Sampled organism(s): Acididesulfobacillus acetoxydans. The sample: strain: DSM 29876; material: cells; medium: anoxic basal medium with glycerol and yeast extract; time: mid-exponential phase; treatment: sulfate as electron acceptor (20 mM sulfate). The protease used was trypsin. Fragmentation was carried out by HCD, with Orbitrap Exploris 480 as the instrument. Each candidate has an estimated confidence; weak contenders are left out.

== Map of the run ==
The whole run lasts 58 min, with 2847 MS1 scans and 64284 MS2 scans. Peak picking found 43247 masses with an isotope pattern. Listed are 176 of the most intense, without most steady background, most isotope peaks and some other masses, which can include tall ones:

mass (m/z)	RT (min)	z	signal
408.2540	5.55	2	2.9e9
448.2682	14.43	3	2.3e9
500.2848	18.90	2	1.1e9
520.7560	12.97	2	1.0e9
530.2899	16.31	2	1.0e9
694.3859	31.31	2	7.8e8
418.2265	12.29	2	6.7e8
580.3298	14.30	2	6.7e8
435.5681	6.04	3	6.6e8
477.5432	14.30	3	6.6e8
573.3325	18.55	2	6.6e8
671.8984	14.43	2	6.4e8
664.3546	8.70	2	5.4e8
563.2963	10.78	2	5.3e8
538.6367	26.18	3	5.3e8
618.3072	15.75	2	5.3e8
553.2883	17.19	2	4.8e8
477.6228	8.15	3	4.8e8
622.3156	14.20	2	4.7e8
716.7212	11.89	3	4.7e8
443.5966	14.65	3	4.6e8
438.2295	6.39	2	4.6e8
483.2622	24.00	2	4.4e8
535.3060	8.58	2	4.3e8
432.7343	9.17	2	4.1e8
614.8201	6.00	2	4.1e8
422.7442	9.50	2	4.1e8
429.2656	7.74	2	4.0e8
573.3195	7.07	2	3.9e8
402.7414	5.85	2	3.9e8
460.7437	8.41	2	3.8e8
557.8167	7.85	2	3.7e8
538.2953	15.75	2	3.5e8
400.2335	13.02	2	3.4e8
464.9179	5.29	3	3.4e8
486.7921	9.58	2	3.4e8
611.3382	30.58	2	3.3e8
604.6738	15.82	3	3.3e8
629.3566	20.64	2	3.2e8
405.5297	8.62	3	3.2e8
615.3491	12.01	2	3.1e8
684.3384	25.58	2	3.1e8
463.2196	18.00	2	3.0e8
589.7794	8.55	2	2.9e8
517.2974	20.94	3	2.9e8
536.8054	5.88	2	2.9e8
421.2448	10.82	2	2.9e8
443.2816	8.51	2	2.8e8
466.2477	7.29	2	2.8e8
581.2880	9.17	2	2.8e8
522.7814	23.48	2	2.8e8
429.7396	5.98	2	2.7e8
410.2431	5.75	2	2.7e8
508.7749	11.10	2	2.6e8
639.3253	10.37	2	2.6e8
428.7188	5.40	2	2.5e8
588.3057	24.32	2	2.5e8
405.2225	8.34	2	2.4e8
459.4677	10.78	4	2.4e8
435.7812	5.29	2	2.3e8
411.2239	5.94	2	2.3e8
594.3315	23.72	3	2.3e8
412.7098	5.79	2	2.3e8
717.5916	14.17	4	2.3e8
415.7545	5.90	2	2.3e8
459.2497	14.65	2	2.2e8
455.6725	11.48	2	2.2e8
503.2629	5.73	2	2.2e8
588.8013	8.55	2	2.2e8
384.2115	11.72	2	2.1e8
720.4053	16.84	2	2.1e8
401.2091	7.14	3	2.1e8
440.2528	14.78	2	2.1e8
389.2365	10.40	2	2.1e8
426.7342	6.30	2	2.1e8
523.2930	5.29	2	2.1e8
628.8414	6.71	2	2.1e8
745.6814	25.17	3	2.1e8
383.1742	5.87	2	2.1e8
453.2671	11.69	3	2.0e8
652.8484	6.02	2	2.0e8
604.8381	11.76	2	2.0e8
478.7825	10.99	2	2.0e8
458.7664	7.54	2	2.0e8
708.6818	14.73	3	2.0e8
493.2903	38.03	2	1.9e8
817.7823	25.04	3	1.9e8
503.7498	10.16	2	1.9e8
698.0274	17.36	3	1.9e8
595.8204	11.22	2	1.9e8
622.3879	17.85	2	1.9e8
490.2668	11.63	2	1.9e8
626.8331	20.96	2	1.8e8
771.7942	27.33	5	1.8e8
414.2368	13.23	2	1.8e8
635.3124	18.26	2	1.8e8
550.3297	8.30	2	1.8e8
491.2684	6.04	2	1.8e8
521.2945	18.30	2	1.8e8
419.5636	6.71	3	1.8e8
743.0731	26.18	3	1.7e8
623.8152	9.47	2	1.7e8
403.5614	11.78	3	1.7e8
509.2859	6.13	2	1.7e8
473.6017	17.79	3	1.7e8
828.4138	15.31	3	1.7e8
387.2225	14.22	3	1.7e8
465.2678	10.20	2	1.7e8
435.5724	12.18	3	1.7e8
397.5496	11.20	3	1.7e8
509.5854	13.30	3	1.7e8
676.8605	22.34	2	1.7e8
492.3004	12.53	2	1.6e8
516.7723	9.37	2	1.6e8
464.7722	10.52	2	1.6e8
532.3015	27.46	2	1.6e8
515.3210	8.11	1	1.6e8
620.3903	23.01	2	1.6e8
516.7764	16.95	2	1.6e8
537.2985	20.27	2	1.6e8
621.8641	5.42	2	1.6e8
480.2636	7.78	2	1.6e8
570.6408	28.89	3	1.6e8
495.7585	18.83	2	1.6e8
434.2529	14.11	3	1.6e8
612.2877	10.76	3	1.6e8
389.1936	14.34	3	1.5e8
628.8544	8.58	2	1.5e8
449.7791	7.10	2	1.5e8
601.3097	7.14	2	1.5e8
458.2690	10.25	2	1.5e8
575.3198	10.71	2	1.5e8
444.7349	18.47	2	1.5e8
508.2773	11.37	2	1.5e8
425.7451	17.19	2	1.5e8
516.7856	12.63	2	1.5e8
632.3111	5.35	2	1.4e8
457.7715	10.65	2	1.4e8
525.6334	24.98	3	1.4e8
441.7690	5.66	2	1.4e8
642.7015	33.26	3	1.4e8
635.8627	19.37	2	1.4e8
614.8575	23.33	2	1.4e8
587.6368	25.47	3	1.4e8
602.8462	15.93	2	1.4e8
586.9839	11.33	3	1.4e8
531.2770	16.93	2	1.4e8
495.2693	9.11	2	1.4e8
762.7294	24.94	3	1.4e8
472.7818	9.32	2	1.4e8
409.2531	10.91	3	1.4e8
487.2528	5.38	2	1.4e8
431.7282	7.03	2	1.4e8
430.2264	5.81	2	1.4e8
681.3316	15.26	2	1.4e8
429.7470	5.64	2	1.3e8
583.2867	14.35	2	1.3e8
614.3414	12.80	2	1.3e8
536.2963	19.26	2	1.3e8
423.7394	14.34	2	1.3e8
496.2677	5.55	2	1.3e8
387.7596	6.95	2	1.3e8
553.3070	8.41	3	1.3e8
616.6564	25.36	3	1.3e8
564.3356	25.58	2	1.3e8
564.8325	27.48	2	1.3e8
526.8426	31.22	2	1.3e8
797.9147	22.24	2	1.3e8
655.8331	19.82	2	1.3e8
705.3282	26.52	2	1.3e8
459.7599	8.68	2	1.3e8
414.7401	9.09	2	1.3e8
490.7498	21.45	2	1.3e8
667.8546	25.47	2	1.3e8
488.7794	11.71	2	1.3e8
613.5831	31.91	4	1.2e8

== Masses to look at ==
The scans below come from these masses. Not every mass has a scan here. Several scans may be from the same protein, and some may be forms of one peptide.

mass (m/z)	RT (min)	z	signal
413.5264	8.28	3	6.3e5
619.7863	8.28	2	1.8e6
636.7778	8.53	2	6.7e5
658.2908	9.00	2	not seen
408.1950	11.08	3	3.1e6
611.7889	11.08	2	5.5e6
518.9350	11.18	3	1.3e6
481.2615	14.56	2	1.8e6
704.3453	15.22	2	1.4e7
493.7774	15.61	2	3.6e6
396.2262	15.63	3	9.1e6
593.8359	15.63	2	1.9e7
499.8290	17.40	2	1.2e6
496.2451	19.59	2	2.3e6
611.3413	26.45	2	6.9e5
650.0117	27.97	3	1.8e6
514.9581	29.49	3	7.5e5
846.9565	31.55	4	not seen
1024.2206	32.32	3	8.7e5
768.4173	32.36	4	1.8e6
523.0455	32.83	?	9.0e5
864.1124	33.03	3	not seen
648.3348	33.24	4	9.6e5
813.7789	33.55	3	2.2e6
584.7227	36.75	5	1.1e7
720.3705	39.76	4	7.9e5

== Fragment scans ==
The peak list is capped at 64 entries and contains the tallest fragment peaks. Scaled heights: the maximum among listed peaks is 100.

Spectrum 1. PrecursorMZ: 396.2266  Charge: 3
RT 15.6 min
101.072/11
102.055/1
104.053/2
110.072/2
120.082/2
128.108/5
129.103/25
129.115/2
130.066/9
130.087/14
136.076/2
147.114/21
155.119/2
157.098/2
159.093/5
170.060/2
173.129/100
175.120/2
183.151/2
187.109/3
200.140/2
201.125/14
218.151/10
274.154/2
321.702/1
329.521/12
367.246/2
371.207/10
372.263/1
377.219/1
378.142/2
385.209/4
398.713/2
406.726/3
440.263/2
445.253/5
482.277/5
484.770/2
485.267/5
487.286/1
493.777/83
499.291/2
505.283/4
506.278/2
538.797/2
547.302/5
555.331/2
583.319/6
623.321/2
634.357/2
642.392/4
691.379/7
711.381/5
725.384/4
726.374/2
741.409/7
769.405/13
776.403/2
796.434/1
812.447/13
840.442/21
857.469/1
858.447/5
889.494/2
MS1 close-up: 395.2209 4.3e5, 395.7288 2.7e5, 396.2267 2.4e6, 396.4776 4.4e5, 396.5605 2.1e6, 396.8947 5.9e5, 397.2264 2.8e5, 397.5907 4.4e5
Fragment matches: y1 at 147.11, y2 at 218.15, y4 at 505.28, y6 at 776.40, y7 at 889.49, y7²⁺ at 445.25, y8²⁺ at 493.78, y8³⁺ at 329.52, b2 at 201.13, b8²⁺ at 485.27, y1-H2O at 129.10, y1-NH3 at 130.09, y2-H2O at 200.14, y8-H2O²⁺ at 484.77, a2 at 173.13, internal PLR at 367.25, internal PLRD at 482.28, internal PLRDT at 583.32, internal PLRDTW at 769.41, imm R at 129.12, imm W at 159.09
Candidate peptides:
1. TVPLRDTWAK | 99%
From: Glutamine--tRNA ligase (glnS, A0A8S0VX68)

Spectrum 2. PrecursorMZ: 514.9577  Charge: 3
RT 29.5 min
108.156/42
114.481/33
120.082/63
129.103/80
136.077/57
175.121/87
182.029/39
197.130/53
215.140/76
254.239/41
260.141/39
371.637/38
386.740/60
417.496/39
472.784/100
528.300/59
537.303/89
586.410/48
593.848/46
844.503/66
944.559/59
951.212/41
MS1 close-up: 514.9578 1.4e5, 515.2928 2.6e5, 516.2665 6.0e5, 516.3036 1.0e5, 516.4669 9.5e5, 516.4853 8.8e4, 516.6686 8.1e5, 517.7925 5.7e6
Fragment matches: y1 at 175.12, y5 at 586.41, y7²⁺ at 386.74, y9 at 944.56, y9²⁺ at 472.78, y10²⁺ at 537.30, y11²⁺ at 593.85, y10-H2O²⁺ at 528.30, a2 at 215.14
Candidate peptides:
1. ELNLETAADKVLAR | 90%
From: (2R)-sulfolactate sulfo-lyase subunit beta (DEACI_0052, A0A8S0WR55)

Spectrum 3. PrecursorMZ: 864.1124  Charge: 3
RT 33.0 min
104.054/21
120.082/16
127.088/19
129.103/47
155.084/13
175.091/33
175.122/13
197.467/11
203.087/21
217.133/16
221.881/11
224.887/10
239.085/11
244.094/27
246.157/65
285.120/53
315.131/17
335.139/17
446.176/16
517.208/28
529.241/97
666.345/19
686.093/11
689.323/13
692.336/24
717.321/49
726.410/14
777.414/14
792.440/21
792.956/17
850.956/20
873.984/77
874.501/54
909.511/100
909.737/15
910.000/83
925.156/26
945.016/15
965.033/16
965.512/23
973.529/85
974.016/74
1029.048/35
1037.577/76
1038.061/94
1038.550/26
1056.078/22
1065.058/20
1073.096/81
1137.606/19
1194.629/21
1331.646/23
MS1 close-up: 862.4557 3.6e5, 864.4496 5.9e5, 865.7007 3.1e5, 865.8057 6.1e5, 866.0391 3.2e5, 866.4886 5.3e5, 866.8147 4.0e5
Fragment matches: y1 at 175.12, y2 at 246.16, y14²⁺ at 792.44, y15²⁺ at 873.98, y16²⁺ at 909.51, y17²⁺ at 973.53, y18²⁺ at 1037.58, y19²⁺ at 1073.10, y21²⁺ at 1194.63, b2 at 203.09, b4 at 446.18, b5 at 517.21, y13-H2O²⁺ at 726.41, y17-NH3²⁺ at 965.03, y18-NH3²⁺ at 1029.05, a2 at 175.09, internal DQA at 315.13, imm M at 104.05
Candidate peptides:
1. AMDQAQQAYNELLALGVKREDAR | 90%
From: Flavin-dependent thymidylate synthase (thyX, A0A8S0WLM2)

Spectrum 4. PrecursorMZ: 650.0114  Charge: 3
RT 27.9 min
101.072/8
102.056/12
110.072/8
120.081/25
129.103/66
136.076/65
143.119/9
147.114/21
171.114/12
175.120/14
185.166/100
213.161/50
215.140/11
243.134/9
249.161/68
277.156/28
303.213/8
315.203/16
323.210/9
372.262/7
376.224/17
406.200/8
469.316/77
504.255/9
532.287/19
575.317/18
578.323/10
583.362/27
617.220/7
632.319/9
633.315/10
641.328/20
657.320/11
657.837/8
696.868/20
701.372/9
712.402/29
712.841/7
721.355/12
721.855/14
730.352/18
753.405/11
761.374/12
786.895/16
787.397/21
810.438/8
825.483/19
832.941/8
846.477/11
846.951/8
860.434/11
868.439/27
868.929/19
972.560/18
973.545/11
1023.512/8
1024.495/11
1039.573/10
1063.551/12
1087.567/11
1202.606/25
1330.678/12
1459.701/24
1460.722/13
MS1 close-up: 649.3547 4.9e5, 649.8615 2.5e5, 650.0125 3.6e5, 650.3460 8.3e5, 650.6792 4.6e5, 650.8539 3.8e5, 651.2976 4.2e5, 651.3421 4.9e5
Fragment matches: y1 at 147.11, y3 at 372.26, y4 at 469.32, y5 at 583.36, y6 at 712.40, y7 at 825.48, y8 at 972.56, y9 at 1087.57, y10 at 1202.61, y11 at 1330.68, y12 at 1459.70, y12²⁺ at 730.35, y13²⁺ at 786.90, y14²⁺ at 868.44, b2 at 213.16, b3 at 376.22, y1-H2O at 129.10, y11-NH3²⁺ at 657.32, y12-H2O²⁺ at 721.36, y12-NH3²⁺ at 721.86, a2 at 185.17, internal IE-CO at 215.14, internal IE at 243.13, internal LY-CO at 249.16, internal LY at 277.16, internal PPK at 323.21, internal YIE at 406.20, imm Q at 101.07, imm E at 102.06, imm F at 120.08, imm Y at 136.08, y13²⁺+i at 787.40
Candidate peptides:
1. VLYIEQDDFLENPPKK | 99%
From: Glutamine--tRNA ligase (glnS, A0A8S0VX68)

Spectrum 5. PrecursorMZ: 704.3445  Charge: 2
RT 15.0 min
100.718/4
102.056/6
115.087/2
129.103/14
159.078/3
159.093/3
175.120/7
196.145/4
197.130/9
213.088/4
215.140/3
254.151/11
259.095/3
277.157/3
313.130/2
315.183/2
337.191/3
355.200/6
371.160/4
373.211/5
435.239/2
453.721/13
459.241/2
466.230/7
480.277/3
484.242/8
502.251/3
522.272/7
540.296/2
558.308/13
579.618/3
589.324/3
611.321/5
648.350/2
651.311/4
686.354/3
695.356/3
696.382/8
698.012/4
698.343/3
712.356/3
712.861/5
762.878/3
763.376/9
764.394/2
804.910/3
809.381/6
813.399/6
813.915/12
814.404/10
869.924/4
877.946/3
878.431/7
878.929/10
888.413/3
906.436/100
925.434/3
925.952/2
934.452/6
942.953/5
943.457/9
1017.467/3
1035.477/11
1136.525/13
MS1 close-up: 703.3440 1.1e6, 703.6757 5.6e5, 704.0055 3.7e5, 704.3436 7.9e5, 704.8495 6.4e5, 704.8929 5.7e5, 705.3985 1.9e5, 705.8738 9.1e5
Fragment matches: y1 at 175.12, y3 at 435.24, y4 at 522.27, y5 at 651.31, y7 at 809.38, y8 at 906.44, y8²⁺ at 453.72, y9 at 1035.48, y10 at 1136.53, b2 at 159.08, b4 at 373.21, b5 at 502.25, y8-H2O at 888.41, y9-H2O at 1017.47, b3-H2O at 254.15, b4-H2O at 355.20, b5-H2O at 484.24, internal TL-H2O at 197.13, internal TL at 215.14, imm E at 102.06
Candidate peptides:
1. GTLTEPGTESPYR | 99%
From: Glutamine--tRNA ligase (glnS, A0A8S0VX68)

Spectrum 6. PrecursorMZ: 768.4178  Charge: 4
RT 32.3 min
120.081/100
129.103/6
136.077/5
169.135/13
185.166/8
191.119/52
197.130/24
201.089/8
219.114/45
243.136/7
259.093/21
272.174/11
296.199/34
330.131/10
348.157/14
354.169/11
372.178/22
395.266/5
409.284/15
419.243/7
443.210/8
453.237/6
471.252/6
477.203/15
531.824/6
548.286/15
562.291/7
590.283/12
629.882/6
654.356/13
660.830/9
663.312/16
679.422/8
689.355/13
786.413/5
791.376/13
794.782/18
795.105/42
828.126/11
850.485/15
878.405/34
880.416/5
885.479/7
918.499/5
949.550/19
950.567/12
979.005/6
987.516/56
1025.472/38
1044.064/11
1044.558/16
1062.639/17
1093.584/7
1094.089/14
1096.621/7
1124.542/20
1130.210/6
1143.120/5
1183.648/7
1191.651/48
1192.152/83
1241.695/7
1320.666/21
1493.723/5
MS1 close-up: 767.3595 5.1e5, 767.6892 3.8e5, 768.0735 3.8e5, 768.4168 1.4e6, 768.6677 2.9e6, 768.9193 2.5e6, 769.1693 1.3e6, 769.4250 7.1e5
Fragment matches: y2 at 272.17, y3 at 419.24, y4 at 548.29, y5 at 663.31, y6 at 791.38, y7 at 878.41, y8 at 1025.47, y9 at 1124.54, y11 at 1320.67, y11²⁺ at 660.83, y17²⁺ at 987.52, y18²⁺ at 1044.06, y19²⁺ at 1093.58, y20²⁺ at 1143.12, y21²⁺ at 1191.65, y21³⁺ at 794.78, b2 at 219.11, b3 at 348.16, b4 at 477.20, b5 at 590.28, b6 at 689.36, b7 at 786.41, b8 at 885.48, y17-NH3²⁺ at 979.01, a2 at 191.12, a5 at 562.29, internal VP-CO at 169.14, internal VP at 197.13, internal AE at 201.09, internal EI at 243.14, internal EE at 259.09, internal VPV at 296.20, internal AEE at 330.13, internal EEI-H2O at 354.17, internal EEI at 372.18, internal VPVV at 395.27, internal IVPV at 409.28, imm F at 120.08, y18²⁺+i at 1044.56, y19²⁺+i at 1094.09, y21²⁺+i at 1192.15
Candidate peptides:
1. FAEEIVPVVIPQKKGDPVVFSQDEFPR | 99%
From: Acetyl-CoA acetyltransferase (DEACI_1120, A0A8S0XVR6)

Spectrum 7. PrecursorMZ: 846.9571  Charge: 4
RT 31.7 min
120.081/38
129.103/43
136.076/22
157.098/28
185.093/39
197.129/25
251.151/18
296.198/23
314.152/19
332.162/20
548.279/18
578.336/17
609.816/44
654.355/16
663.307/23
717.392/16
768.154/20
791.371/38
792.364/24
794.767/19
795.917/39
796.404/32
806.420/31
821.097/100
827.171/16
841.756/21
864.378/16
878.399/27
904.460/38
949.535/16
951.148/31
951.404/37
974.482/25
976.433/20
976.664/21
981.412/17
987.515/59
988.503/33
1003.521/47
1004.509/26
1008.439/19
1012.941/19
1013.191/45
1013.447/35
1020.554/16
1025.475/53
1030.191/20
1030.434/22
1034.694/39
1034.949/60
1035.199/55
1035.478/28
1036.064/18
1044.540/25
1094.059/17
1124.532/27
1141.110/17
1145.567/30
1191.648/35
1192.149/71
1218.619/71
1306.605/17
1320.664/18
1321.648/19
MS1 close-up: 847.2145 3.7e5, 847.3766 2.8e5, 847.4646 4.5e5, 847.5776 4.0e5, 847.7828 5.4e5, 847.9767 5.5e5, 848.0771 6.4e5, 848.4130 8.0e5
Compared with scan 6, this peptide measures about 314.16 Da heavier. Recurring here: scan 6's y5, y7, y8, y9, y11, y17²⁺, y21²⁺ and y21³⁺. Shifted by that mass: that scan's b4 to 791.37 (b7 here), b6 to 1003.52 (b9 here).
Fragment matches: y4 at 548.28, y5 at 663.31, y5²⁺ at 332.16, y7 at 878.40, y8 at 1025.48, y9 at 1124.53, y11 at 1320.66, y17²⁺ at 987.52, y21²⁺ at 1191.65, y21³⁺ at 794.77, b7 at 791.37, b9 at 1003.52, y8-NH3 at 1008.44, internal VPV at 296.20, internal PQKKGD at 654.36, imm F at 120.08, y21²⁺+i at 1192.15
Candidate peptides:
1. EGKFAEEIVPVVIPQKKGDPVVFSQDEFPR | 90%
From: Acetyl-CoA acetyltransferase (DEACI_1120, A0A8S0XVR6)

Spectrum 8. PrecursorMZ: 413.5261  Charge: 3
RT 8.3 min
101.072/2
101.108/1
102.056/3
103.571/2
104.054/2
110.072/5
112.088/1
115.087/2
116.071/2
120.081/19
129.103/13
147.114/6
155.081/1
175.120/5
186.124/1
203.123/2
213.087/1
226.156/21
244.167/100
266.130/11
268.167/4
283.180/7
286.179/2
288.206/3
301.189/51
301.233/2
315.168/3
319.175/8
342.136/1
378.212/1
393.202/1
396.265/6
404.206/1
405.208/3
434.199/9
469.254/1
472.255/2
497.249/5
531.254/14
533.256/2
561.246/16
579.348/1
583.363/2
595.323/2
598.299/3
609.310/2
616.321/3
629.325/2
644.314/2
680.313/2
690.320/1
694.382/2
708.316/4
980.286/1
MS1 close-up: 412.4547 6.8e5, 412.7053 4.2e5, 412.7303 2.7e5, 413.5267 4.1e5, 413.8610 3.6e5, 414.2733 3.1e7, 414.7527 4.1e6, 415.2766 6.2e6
Fragment matches: y1 at 175.12, y3 at 319.18, y4 at 434.20, y5 at 531.25, y5²⁺ at 266.13, b5 at 561.25, b6 at 708.32, b5-CH4SO at 497.25, b6-CH4SO at 644.31, a5 at 533.26, imm E at 102.06, imm M at 104.05, imm R-NH3 at 112.09, imm F at 120.08
Candidate peptides:
1. M(+15.99)RAGEFPDGSR | 99%
From: Glutamine--tRNA ligase (glnS, A0A8S0VX68)

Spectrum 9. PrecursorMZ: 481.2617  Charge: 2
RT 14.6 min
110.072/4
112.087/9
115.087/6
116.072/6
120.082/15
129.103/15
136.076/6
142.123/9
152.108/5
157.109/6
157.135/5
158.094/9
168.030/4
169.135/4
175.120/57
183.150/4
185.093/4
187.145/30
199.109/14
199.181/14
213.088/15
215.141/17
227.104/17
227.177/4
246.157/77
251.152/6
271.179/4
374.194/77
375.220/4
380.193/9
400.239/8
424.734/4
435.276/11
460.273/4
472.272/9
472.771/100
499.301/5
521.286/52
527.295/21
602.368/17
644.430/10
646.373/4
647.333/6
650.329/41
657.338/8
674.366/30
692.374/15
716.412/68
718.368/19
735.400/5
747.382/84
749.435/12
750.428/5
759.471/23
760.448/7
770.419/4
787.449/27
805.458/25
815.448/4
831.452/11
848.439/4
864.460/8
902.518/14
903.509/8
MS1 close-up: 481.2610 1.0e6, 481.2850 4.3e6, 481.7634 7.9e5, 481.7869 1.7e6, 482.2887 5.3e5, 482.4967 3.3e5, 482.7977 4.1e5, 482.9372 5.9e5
Fragment matches: y1 at 175.12, y2 at 246.16, y4 at 521.29, y5 at 650.33, y6 at 747.38, y6²⁺ at 374.19, y7 at 848.44, b2 at 215.14, y1-H2O at 157.11, y1-NH3 at 158.09, a2 at 187.15, internal TP at 199.11, internal PE at 227.10, imm R-NH3 at 112.09, imm F at 120.08
Candidate peptides:
1. LTPEFQAR | 99%
From: Cof protein (DEACI_0321, A0A8S0WKY3)

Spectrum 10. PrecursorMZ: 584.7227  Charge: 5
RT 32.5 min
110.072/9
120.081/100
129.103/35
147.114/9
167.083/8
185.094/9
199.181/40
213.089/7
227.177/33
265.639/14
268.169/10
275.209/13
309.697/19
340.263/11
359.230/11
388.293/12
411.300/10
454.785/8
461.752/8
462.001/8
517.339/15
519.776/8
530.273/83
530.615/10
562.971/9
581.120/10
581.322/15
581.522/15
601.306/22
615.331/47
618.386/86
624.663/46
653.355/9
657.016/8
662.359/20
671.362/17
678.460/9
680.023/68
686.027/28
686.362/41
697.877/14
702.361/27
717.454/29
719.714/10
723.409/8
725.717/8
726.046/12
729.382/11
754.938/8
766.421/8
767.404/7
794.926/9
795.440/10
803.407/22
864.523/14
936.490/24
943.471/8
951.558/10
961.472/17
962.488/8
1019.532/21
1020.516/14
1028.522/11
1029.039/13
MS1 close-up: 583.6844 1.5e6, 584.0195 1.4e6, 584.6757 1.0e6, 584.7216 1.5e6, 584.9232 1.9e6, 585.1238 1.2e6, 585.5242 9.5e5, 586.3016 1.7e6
Fragment matches: -
Candidate peptides: unidentified

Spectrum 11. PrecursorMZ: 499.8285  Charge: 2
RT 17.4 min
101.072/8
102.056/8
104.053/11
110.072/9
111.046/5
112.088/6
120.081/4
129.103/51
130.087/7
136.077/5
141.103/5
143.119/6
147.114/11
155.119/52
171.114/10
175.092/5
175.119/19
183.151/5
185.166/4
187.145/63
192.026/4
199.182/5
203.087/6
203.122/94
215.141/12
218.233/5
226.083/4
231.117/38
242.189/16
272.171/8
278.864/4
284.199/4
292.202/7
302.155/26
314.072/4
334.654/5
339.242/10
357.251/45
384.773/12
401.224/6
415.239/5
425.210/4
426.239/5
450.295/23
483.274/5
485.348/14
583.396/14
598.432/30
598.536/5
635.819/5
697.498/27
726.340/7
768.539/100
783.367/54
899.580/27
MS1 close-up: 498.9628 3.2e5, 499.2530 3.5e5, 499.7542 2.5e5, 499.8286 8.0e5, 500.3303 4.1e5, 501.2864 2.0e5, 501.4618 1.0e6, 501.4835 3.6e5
Fragment matches: y1 at 147.11, y3 at 357.25, y4 at 485.35, y5 at 598.43, y6 at 697.50, y7 at 768.54, y7²⁺ at 384.77, y8 at 899.58, y8²⁺ at 450.30, b2 at 231.12, b3 at 302.16, b4 at 401.22, y1-H2O at 129.10, y1-NH3 at 130.09, y2-H2O at 242.19, y3-H2O at 339.24, a2 at 203.12, internal AV-CO at 143.12, internal AV at 171.11, internal MA-CO at 175.09, internal MA at 203.09, internal AVL at 284.20, internal MAVL at 415.24, imm M at 104.05
Candidate peptides:
1. VMAVLKPLK | 99%
From: Glutamine--tRNA ligase (glnS, A0A8S0VX68)

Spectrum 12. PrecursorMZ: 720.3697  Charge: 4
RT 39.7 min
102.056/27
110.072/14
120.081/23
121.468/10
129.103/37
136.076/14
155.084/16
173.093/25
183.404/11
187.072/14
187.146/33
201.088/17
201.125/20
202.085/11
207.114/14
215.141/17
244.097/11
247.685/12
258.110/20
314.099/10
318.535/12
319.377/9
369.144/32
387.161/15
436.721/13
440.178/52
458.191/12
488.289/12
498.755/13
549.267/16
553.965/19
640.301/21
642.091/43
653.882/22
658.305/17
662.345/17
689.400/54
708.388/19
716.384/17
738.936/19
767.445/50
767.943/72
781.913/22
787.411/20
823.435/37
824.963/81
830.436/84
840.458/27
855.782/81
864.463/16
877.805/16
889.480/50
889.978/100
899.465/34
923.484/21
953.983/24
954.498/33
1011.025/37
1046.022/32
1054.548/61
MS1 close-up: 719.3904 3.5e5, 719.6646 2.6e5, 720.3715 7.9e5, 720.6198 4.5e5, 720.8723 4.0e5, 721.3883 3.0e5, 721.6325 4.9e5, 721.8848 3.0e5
Fragment matches: y12²⁺ at 653.88, y13²⁺ at 689.40, y14²⁺ at 738.94, y15²⁺ at 767.45, y16²⁺ at 824.96, y17²⁺ at 889.48, y19²⁺ at 1011.03, y20²⁺ at 1054.55, b2 at 201.09, b5 at 458.19, b7 at 658.31, y1-H2O at 129.10, y20-NH3²⁺ at 1046.02, b4-H2O at 369.14, b5-H2O at 440.18, b7-H2O at 640.30, a1 at 102.06, a2 at 173.09, internal AAD at 258.11, imm Y at 136.08, y15²⁺+i at 767.94, y17²⁺+i at 889.98
Candidate peptides:
1. EAADAVTLSNEEDGVAAAIEKYALRGSK | 90%
From: Cof protein (DEACI_0321, A0A8S0WKY3)

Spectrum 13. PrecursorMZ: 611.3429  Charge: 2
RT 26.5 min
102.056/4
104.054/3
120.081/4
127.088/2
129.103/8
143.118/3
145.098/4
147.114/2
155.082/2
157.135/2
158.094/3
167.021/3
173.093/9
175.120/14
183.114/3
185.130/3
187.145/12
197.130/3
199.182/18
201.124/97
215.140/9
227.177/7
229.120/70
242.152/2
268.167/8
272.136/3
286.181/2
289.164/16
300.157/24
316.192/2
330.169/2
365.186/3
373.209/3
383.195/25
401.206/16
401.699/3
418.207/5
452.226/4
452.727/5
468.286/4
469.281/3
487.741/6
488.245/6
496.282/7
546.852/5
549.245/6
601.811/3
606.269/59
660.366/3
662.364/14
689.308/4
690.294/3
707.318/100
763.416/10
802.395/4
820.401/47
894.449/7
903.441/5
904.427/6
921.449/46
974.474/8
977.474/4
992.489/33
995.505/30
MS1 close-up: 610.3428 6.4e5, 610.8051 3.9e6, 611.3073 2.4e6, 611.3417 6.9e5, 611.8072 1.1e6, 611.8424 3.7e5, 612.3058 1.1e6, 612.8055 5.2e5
Fragment matches: y1 at 175.12, y5 at 662.36, y6 at 763.42, y7 at 894.45, y8 at 995.51, b2 at 227.18, y1-NH3 at 158.09, y6-H2O²⁺ at 373.21, a2 at 199.18, imm M at 104.05
Candidate peptides:
1. LITMTPNYLR | 85%
From: Flavin-dependent thymidylate synthase (thyX, A0A8S0WLM2)
Likely co-fragmented peptide: DLATLTGMENR (2+, m/z 610.81): b2 at 229.12, y2 at 289.16, b3 at 300.16, b4 at 401.21, y3 at 418.21, y4 at 549.25, y5 at 606.27, y6 at 707.32, y7 at 820.40, y8 at 921.45, y9 at 992.49

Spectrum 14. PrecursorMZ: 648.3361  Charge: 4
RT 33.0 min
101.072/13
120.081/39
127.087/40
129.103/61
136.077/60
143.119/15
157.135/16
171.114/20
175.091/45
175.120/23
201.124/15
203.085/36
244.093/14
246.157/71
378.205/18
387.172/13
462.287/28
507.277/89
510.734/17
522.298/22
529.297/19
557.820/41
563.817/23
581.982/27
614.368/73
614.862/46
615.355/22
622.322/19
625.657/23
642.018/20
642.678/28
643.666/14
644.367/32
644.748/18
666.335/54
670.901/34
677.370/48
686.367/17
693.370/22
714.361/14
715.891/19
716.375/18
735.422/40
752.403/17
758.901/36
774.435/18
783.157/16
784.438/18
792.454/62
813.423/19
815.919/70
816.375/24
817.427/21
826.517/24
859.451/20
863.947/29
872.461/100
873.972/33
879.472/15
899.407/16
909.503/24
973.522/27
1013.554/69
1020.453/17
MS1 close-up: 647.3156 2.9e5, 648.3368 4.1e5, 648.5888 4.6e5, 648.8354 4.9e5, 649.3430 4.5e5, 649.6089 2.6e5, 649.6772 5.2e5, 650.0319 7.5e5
The same neutral mass as scan 3, in a different charge state and at about the same time. Recurring here: scan 3's b2, y1, y2, y14²⁺, y15²⁺, y16²⁺ and y17²⁺.
Fragment matches: y1 at 175.12, y2 at 246.16, y6 at 774.44, y9²⁺ at 522.30, y10²⁺ at 557.82, y11²⁺ at 614.37, y12²⁺ at 670.90, y13²⁺ at 735.42, y14²⁺ at 792.45, y15²⁺ at 873.97, y16²⁺ at 909.50, y17²⁺ at 973.52, b2 at 203.09, a2 at 175.09, imm Q at 101.07, imm Y at 136.08
Candidate peptides:
1. AMDQAQQAYNELLALGVKREDAR | 99%
From: Flavin-dependent thymidylate synthase (thyX, A0A8S0WLM2)

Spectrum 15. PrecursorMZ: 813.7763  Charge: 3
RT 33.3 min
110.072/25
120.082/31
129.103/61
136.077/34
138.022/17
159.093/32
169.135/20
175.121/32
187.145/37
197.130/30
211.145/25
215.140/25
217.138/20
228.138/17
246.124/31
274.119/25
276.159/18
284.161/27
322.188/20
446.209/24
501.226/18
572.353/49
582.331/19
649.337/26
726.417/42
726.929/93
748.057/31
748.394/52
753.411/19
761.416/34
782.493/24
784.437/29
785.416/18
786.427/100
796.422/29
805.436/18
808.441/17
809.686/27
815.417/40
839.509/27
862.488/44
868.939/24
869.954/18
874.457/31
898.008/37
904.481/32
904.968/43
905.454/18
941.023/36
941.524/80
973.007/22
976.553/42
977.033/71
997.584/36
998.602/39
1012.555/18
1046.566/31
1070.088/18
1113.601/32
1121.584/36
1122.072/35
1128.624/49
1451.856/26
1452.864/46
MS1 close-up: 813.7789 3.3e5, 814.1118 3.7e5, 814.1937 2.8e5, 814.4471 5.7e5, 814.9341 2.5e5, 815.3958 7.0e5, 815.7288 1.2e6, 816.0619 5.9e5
Fragment matches: y5 at 572.35, y7 at 782.49, y8 at 839.51, y10 at 997.58, y11 at 1128.62, y14 at 1451.86, y14²⁺ at 726.42, y19²⁺ at 941.02, y20²⁺ at 976.55, b2 at 215.14, y1-H2O at 129.10, b2-H2O at 197.13, b3-H2O at 284.16, a2 at 187.15, internal AGV at 228.14, imm W at 159.09, y19²⁺+i at 941.52, y14+i at 1452.86
Candidate peptides:
1. ITSWASAGVDPLIMGTGPIPATRK | 90%
From: Acetyl-CoA acetyltransferase (DEACI_1120, A0A8S0XVR6)

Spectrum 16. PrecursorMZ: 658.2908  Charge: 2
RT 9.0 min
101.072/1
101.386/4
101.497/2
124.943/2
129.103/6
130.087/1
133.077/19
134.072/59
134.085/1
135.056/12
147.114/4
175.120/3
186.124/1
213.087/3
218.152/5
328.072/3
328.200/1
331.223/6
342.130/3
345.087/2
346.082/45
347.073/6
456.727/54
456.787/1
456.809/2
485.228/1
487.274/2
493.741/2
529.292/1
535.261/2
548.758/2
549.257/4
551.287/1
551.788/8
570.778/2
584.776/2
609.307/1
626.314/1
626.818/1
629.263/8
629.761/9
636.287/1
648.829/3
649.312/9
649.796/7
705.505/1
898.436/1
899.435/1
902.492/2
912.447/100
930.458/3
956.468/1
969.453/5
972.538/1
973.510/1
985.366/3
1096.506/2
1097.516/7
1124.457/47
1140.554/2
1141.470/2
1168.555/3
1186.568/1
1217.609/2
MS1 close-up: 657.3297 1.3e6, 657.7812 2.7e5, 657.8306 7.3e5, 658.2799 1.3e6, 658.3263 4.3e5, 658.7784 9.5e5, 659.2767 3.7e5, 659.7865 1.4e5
Fragment matches: -
Candidate peptides: no confident match

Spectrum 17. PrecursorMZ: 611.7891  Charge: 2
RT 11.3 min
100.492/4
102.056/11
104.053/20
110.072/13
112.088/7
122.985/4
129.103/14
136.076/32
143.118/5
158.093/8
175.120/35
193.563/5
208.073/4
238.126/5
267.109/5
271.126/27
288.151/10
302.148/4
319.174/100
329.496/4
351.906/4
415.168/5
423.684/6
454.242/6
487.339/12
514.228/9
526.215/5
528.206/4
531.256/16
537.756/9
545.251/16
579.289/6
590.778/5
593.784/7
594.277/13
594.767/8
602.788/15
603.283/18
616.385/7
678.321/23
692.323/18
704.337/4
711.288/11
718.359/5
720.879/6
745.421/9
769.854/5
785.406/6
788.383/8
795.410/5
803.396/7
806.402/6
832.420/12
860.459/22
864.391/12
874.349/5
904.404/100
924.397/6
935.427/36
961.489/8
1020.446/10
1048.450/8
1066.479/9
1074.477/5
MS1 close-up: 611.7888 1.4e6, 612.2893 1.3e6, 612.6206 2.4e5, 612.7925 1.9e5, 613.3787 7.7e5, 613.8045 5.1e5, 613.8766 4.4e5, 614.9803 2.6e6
Against scan 8, the neutral mass is about 15.99 Da lighter. Shared peaks include scan 8's y1, y3 and y5. Moved by the same mass: scan 8's b5 to 545.25, b6 to 692.32.
Fragment matches: y1 at 175.12, y3 at 319.17, y5 at 531.26, y6 at 678.32, y8 at 864.39, y9 at 935.43, b2 at 288.15, b5 at 545.25, b6 at 692.32, b8 at 904.40, b10 at 1048.45, y1-NH3 at 158.09, y3-NH3 at 302.15, y5-NH3 at 514.23, y10-NH3²⁺ at 537.76, b2-NH3 at 271.13, prec-H2O²⁺ at 602.79, imm E at 102.06, imm M at 104.05, imm R-NH3 at 112.09
Candidate peptides:
1. MRAGEFPDGSR | 99%
From: Glutamine--tRNA ligase (glnS, A0A8S0VX68)
Likely co-fragmented peptide: MQHEANYTDEELAKR (3+, m/z 612.29): y4 at 487.34, y5 at 616.39, b6 at 711.29, y6 at 745.42

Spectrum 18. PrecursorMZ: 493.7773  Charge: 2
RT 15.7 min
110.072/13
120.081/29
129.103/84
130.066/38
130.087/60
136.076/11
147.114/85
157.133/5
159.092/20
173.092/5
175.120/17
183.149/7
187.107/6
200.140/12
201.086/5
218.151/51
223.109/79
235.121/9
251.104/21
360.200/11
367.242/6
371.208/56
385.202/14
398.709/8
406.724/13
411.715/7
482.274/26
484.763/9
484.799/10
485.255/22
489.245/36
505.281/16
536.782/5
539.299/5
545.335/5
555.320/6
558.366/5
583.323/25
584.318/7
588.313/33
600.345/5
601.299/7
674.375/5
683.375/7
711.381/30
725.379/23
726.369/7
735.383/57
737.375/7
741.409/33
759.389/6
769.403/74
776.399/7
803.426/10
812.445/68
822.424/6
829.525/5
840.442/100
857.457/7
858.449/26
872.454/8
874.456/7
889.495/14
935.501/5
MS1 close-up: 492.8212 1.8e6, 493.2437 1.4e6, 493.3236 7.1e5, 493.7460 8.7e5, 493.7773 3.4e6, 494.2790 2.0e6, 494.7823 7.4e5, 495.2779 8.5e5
Relative to scan 1, this peptide measures about 200.12 Da lighter. The two peak together, so the shorter may have broken off the longer in the ion source. The peaks in common include that scan's y1, y2, y4 and y7. Shifted by that mass, divided by the ion's charge: that scan's b8²⁺ to 385.20 (b6²⁺ here).
Fragment matches: y1 at 147.11, y2 at 218.15, y4 at 505.28, y7 at 889.50, b3 at 367.24, b4 at 482.27, b5 at 583.32, b6 at 769.40, b6²⁺ at 385.20, b7 at 840.44, y1-H2O at 129.10, y1-NH3 at 130.09, y2-H2O at 200.14, y6-NH3 at 759.39, b7-H2O at 822.42, b7-H2O²⁺ at 411.72, a2 at 183.15, a6 at 741.41, a7 at 812.45, imm W at 159.09
Candidate peptides:
1. PLRDTWAK | 99%
From: Glutamine--tRNA ligase (glnS, A0A8S0VX68)

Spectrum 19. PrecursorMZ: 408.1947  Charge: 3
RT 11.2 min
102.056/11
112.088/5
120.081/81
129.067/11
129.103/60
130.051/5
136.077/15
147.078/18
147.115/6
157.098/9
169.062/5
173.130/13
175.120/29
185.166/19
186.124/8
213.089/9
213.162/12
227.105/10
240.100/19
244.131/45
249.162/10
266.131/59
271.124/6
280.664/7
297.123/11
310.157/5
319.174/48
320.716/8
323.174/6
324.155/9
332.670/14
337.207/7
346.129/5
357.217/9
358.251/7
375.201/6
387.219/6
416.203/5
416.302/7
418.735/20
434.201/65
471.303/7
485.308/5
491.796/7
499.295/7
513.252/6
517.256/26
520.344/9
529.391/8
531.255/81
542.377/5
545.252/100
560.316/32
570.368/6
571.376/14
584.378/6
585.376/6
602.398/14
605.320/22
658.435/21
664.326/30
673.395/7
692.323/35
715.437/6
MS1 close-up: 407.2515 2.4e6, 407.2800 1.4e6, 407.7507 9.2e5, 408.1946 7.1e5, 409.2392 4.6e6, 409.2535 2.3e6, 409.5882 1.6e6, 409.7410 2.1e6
The same neutral mass as scan 17, in a different charge state and at about the same time. The peaks in common include scan 17's b5, b6, y1, y3 and y5.
Fragment matches: y1 at 175.12, y3 at 319.17, y4 at 434.20, y5 at 531.26, y5²⁺ at 266.13, b5 at 545.25, b6 at 692.32, b2-NH3 at 271.12, a5 at 517.26, a6 at 664.33, internal AG at 129.07, internal PD at 213.09, imm E at 102.06, imm R-NH3 at 112.09, imm F at 120.08
Candidate peptides:
1. MRAGEFPDGSR | 99%
From: Glutamine--tRNA ligase (glnS, A0A8S0VX68)

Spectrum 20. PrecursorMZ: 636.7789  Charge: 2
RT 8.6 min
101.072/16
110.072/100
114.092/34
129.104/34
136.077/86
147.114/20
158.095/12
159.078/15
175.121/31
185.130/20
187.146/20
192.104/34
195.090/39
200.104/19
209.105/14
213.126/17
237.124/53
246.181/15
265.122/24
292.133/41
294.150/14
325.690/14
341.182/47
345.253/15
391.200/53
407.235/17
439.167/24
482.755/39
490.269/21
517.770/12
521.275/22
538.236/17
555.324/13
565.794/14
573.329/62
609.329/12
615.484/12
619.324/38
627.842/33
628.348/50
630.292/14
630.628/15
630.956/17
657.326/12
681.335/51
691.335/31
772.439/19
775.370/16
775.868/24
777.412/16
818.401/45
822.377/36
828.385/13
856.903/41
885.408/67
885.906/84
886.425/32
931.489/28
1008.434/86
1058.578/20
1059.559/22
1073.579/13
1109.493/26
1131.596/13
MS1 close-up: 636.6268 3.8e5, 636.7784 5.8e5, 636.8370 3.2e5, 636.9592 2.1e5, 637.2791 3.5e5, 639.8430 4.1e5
Fragment matches: y1 at 147.11, y6 at 691.34, y7 at 822.38, y10 at 1109.49, b2 at 265.12, y1-H2O at 129.10, a2 at 237.12, a3 at 294.15, imm Y at 136.08
Candidate peptides:
1. YTGEMNTEEAK | 99%
From: Mycofactocin maturase MftC (DEACI_2419, A0A8S0WYZ7)

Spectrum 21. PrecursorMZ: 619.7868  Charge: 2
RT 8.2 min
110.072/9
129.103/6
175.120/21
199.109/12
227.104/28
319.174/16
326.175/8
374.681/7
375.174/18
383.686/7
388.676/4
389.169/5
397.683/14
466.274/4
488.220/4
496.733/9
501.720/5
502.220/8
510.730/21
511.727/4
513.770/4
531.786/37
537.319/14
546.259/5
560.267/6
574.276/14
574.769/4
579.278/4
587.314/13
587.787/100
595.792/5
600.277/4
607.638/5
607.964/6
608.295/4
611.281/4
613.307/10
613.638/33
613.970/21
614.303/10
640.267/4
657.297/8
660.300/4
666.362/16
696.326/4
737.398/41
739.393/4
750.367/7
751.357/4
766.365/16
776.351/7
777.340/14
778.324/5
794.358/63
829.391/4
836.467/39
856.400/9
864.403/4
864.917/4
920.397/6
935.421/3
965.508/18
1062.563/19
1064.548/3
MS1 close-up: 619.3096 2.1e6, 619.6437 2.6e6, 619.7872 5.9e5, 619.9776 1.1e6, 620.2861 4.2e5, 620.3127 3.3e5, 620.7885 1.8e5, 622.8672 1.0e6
Against scan 17, this peptide measures about 16.00 Da heavier. The peaks in common include scan 17's y1, y3 and y9. Shifted by that mass: scan 17's b8 to 920.40.
Fragment matches: y1 at 175.12, y3 at 319.17, y9 at 935.42, y10²⁺ at 546.26, b3 at 375.17, b8 at 920.40, y6-H2O at 660.30, b8-CH4SO at 856.40, prec-CH4SO²⁺ at 587.79, prec-NH3²⁺ at 611.28
Candidate peptides:
1. M(+15.99)RAGEFPDGSR | 90%
From: Glutamine--tRNA ligase (glnS, A0A8S0VX68)
Likely co-fragmented peptide: QADREGHPEVAEAYKR (3+, m/z 619.31): y4 at 537.32, b5 at 600.28, b6 at 657.30, y5 at 666.36, y6 at 737.40, b7 at 794.36, y7 at 836.47, y8 at 965.51, y9 at 1062.56

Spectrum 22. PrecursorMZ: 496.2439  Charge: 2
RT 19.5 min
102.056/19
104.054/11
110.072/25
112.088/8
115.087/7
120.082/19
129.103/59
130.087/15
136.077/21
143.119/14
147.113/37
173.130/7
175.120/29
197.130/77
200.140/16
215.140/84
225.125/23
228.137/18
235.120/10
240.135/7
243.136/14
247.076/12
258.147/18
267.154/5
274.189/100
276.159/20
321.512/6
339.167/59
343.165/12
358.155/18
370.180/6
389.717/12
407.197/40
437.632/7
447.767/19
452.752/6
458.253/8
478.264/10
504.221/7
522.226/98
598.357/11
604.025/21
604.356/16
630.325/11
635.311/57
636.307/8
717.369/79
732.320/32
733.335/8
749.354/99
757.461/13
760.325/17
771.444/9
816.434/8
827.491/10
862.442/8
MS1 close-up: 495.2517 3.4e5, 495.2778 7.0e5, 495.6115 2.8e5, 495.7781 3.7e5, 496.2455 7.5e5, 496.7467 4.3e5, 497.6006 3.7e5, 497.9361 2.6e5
Fragment matches: y1 at 147.11, y2 at 276.16, y3 at 407.20, y4 at 522.23, y5 at 635.31, y6 at 749.35, y7 at 862.44, b2 at 243.14, y1-H2O at 129.10, y1-NH3 at 130.09, y2-H2O at 258.15, y4-H2O at 504.22, y6-NH3 at 732.32, b2-H2O at 225.13, b3-H2O at 339.17, a1 at 102.06, a2 at 215.14, internal LN-CO at 200.14, internal LN at 228.14, internal DM at 247.08, internal NLD at 343.17, imm M at 104.05
Candidate peptides:
1. ELNLDMEK | 99%
From: Acetyl-CoA acetyltransferase (DEACI_1120, A0A8S0XVR6)

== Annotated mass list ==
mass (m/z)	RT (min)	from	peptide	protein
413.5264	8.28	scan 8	M(+15.99)RAGEFPDGSR	glnS
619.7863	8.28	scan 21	M(+15.99)RAGEFPDGSR	glnS
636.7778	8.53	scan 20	YTGEMNTEEAK	Mycofactocin maturase MftC (A0A8S0WYZ7)
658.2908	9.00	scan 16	unlabelled	-
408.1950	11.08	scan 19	MRAGEFPDGSR	glnS
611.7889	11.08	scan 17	MRAGEFPDGSR	glnS
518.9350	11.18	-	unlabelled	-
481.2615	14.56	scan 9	LTPEFQAR	Cof protein (A0A8S0WKY3)
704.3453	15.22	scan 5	GTLTEPGTESPYR	glnS
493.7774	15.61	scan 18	PLRDTWAK	glnS
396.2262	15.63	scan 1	TVPLRDTWAK	glnS
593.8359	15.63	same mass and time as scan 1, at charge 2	TVPLRDTWAK	glnS
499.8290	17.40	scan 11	VMAVLKPLK	glnS
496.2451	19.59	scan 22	ELNLDMEK	Acetyl-CoA acetyltransferase (A0A8S0XVR6)
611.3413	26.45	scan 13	LITMTPNYLR	thyX
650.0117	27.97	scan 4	VLYIEQDDFLENPPKK	glnS
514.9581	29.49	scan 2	ELNLETAADKVLAR	(2R)-sulfolactate sulfo-lyase subunit beta (A0A8S0WR55)
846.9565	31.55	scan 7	EGKFAEEIVPVVIPQKKGDPVVFSQDEFPR	Acetyl-CoA acetyltransferase (A0A8S0XVR6)
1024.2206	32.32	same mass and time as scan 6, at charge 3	FAEEIVPVVIPQKKGDPVVFSQDEFPR	Acetyl-CoA acetyltransferase (A0A8S0XVR6)
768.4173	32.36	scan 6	FAEEIVPVVIPQKKGDPVVFSQDEFPR	Acetyl-CoA acetyltransferase (A0A8S0XVR6)
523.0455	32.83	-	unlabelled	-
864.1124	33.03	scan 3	AMDQAQQAYNELLALGVKREDAR	thyX
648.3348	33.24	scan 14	AMDQAQQAYNELLALGVKREDAR	thyX
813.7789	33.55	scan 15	ITSWASAGVDPLIMGTGPIPATRK	Acetyl-CoA acetyltransferase (A0A8S0XVR6)
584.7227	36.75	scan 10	unlabelled	-
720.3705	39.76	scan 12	EAADAVTLSNEEDGVAAAIEKYALRGSK	Cof protein (A0A8S0WKY3)

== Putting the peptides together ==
- Scans 1, 4, 5, 8, 11, 17, 18, 19 and 21: 6 peptides of Glutamine--tRNA ligase (glnS, A0A8S0VX68). These scans cover residues 144-156, 170-180, 352-360, 395-410 and 557-566 of its 573 residues.
- Scans 3, 13 and 14: 2 peptides of Flavin-dependent thymidylate synthase (thyX, A0A8S0WLM2). These scans cover residues 5-14 and 125-147 of its 210 residues.
- Scans 6, 7, 15 and 22: 4 peptides of Acetyl-CoA acetyltransferase (DEACI_1120, A0A8S0XVR6). These scans cover residues 192-221, 276-299 and 330-337 of its 392 residues.
- Scans 9 and 12: 2 peptides of Cof protein (DEACI_0321, A0A8S0WKY3). These scans cover residues 163-170 and 243-270 of its 273 residues.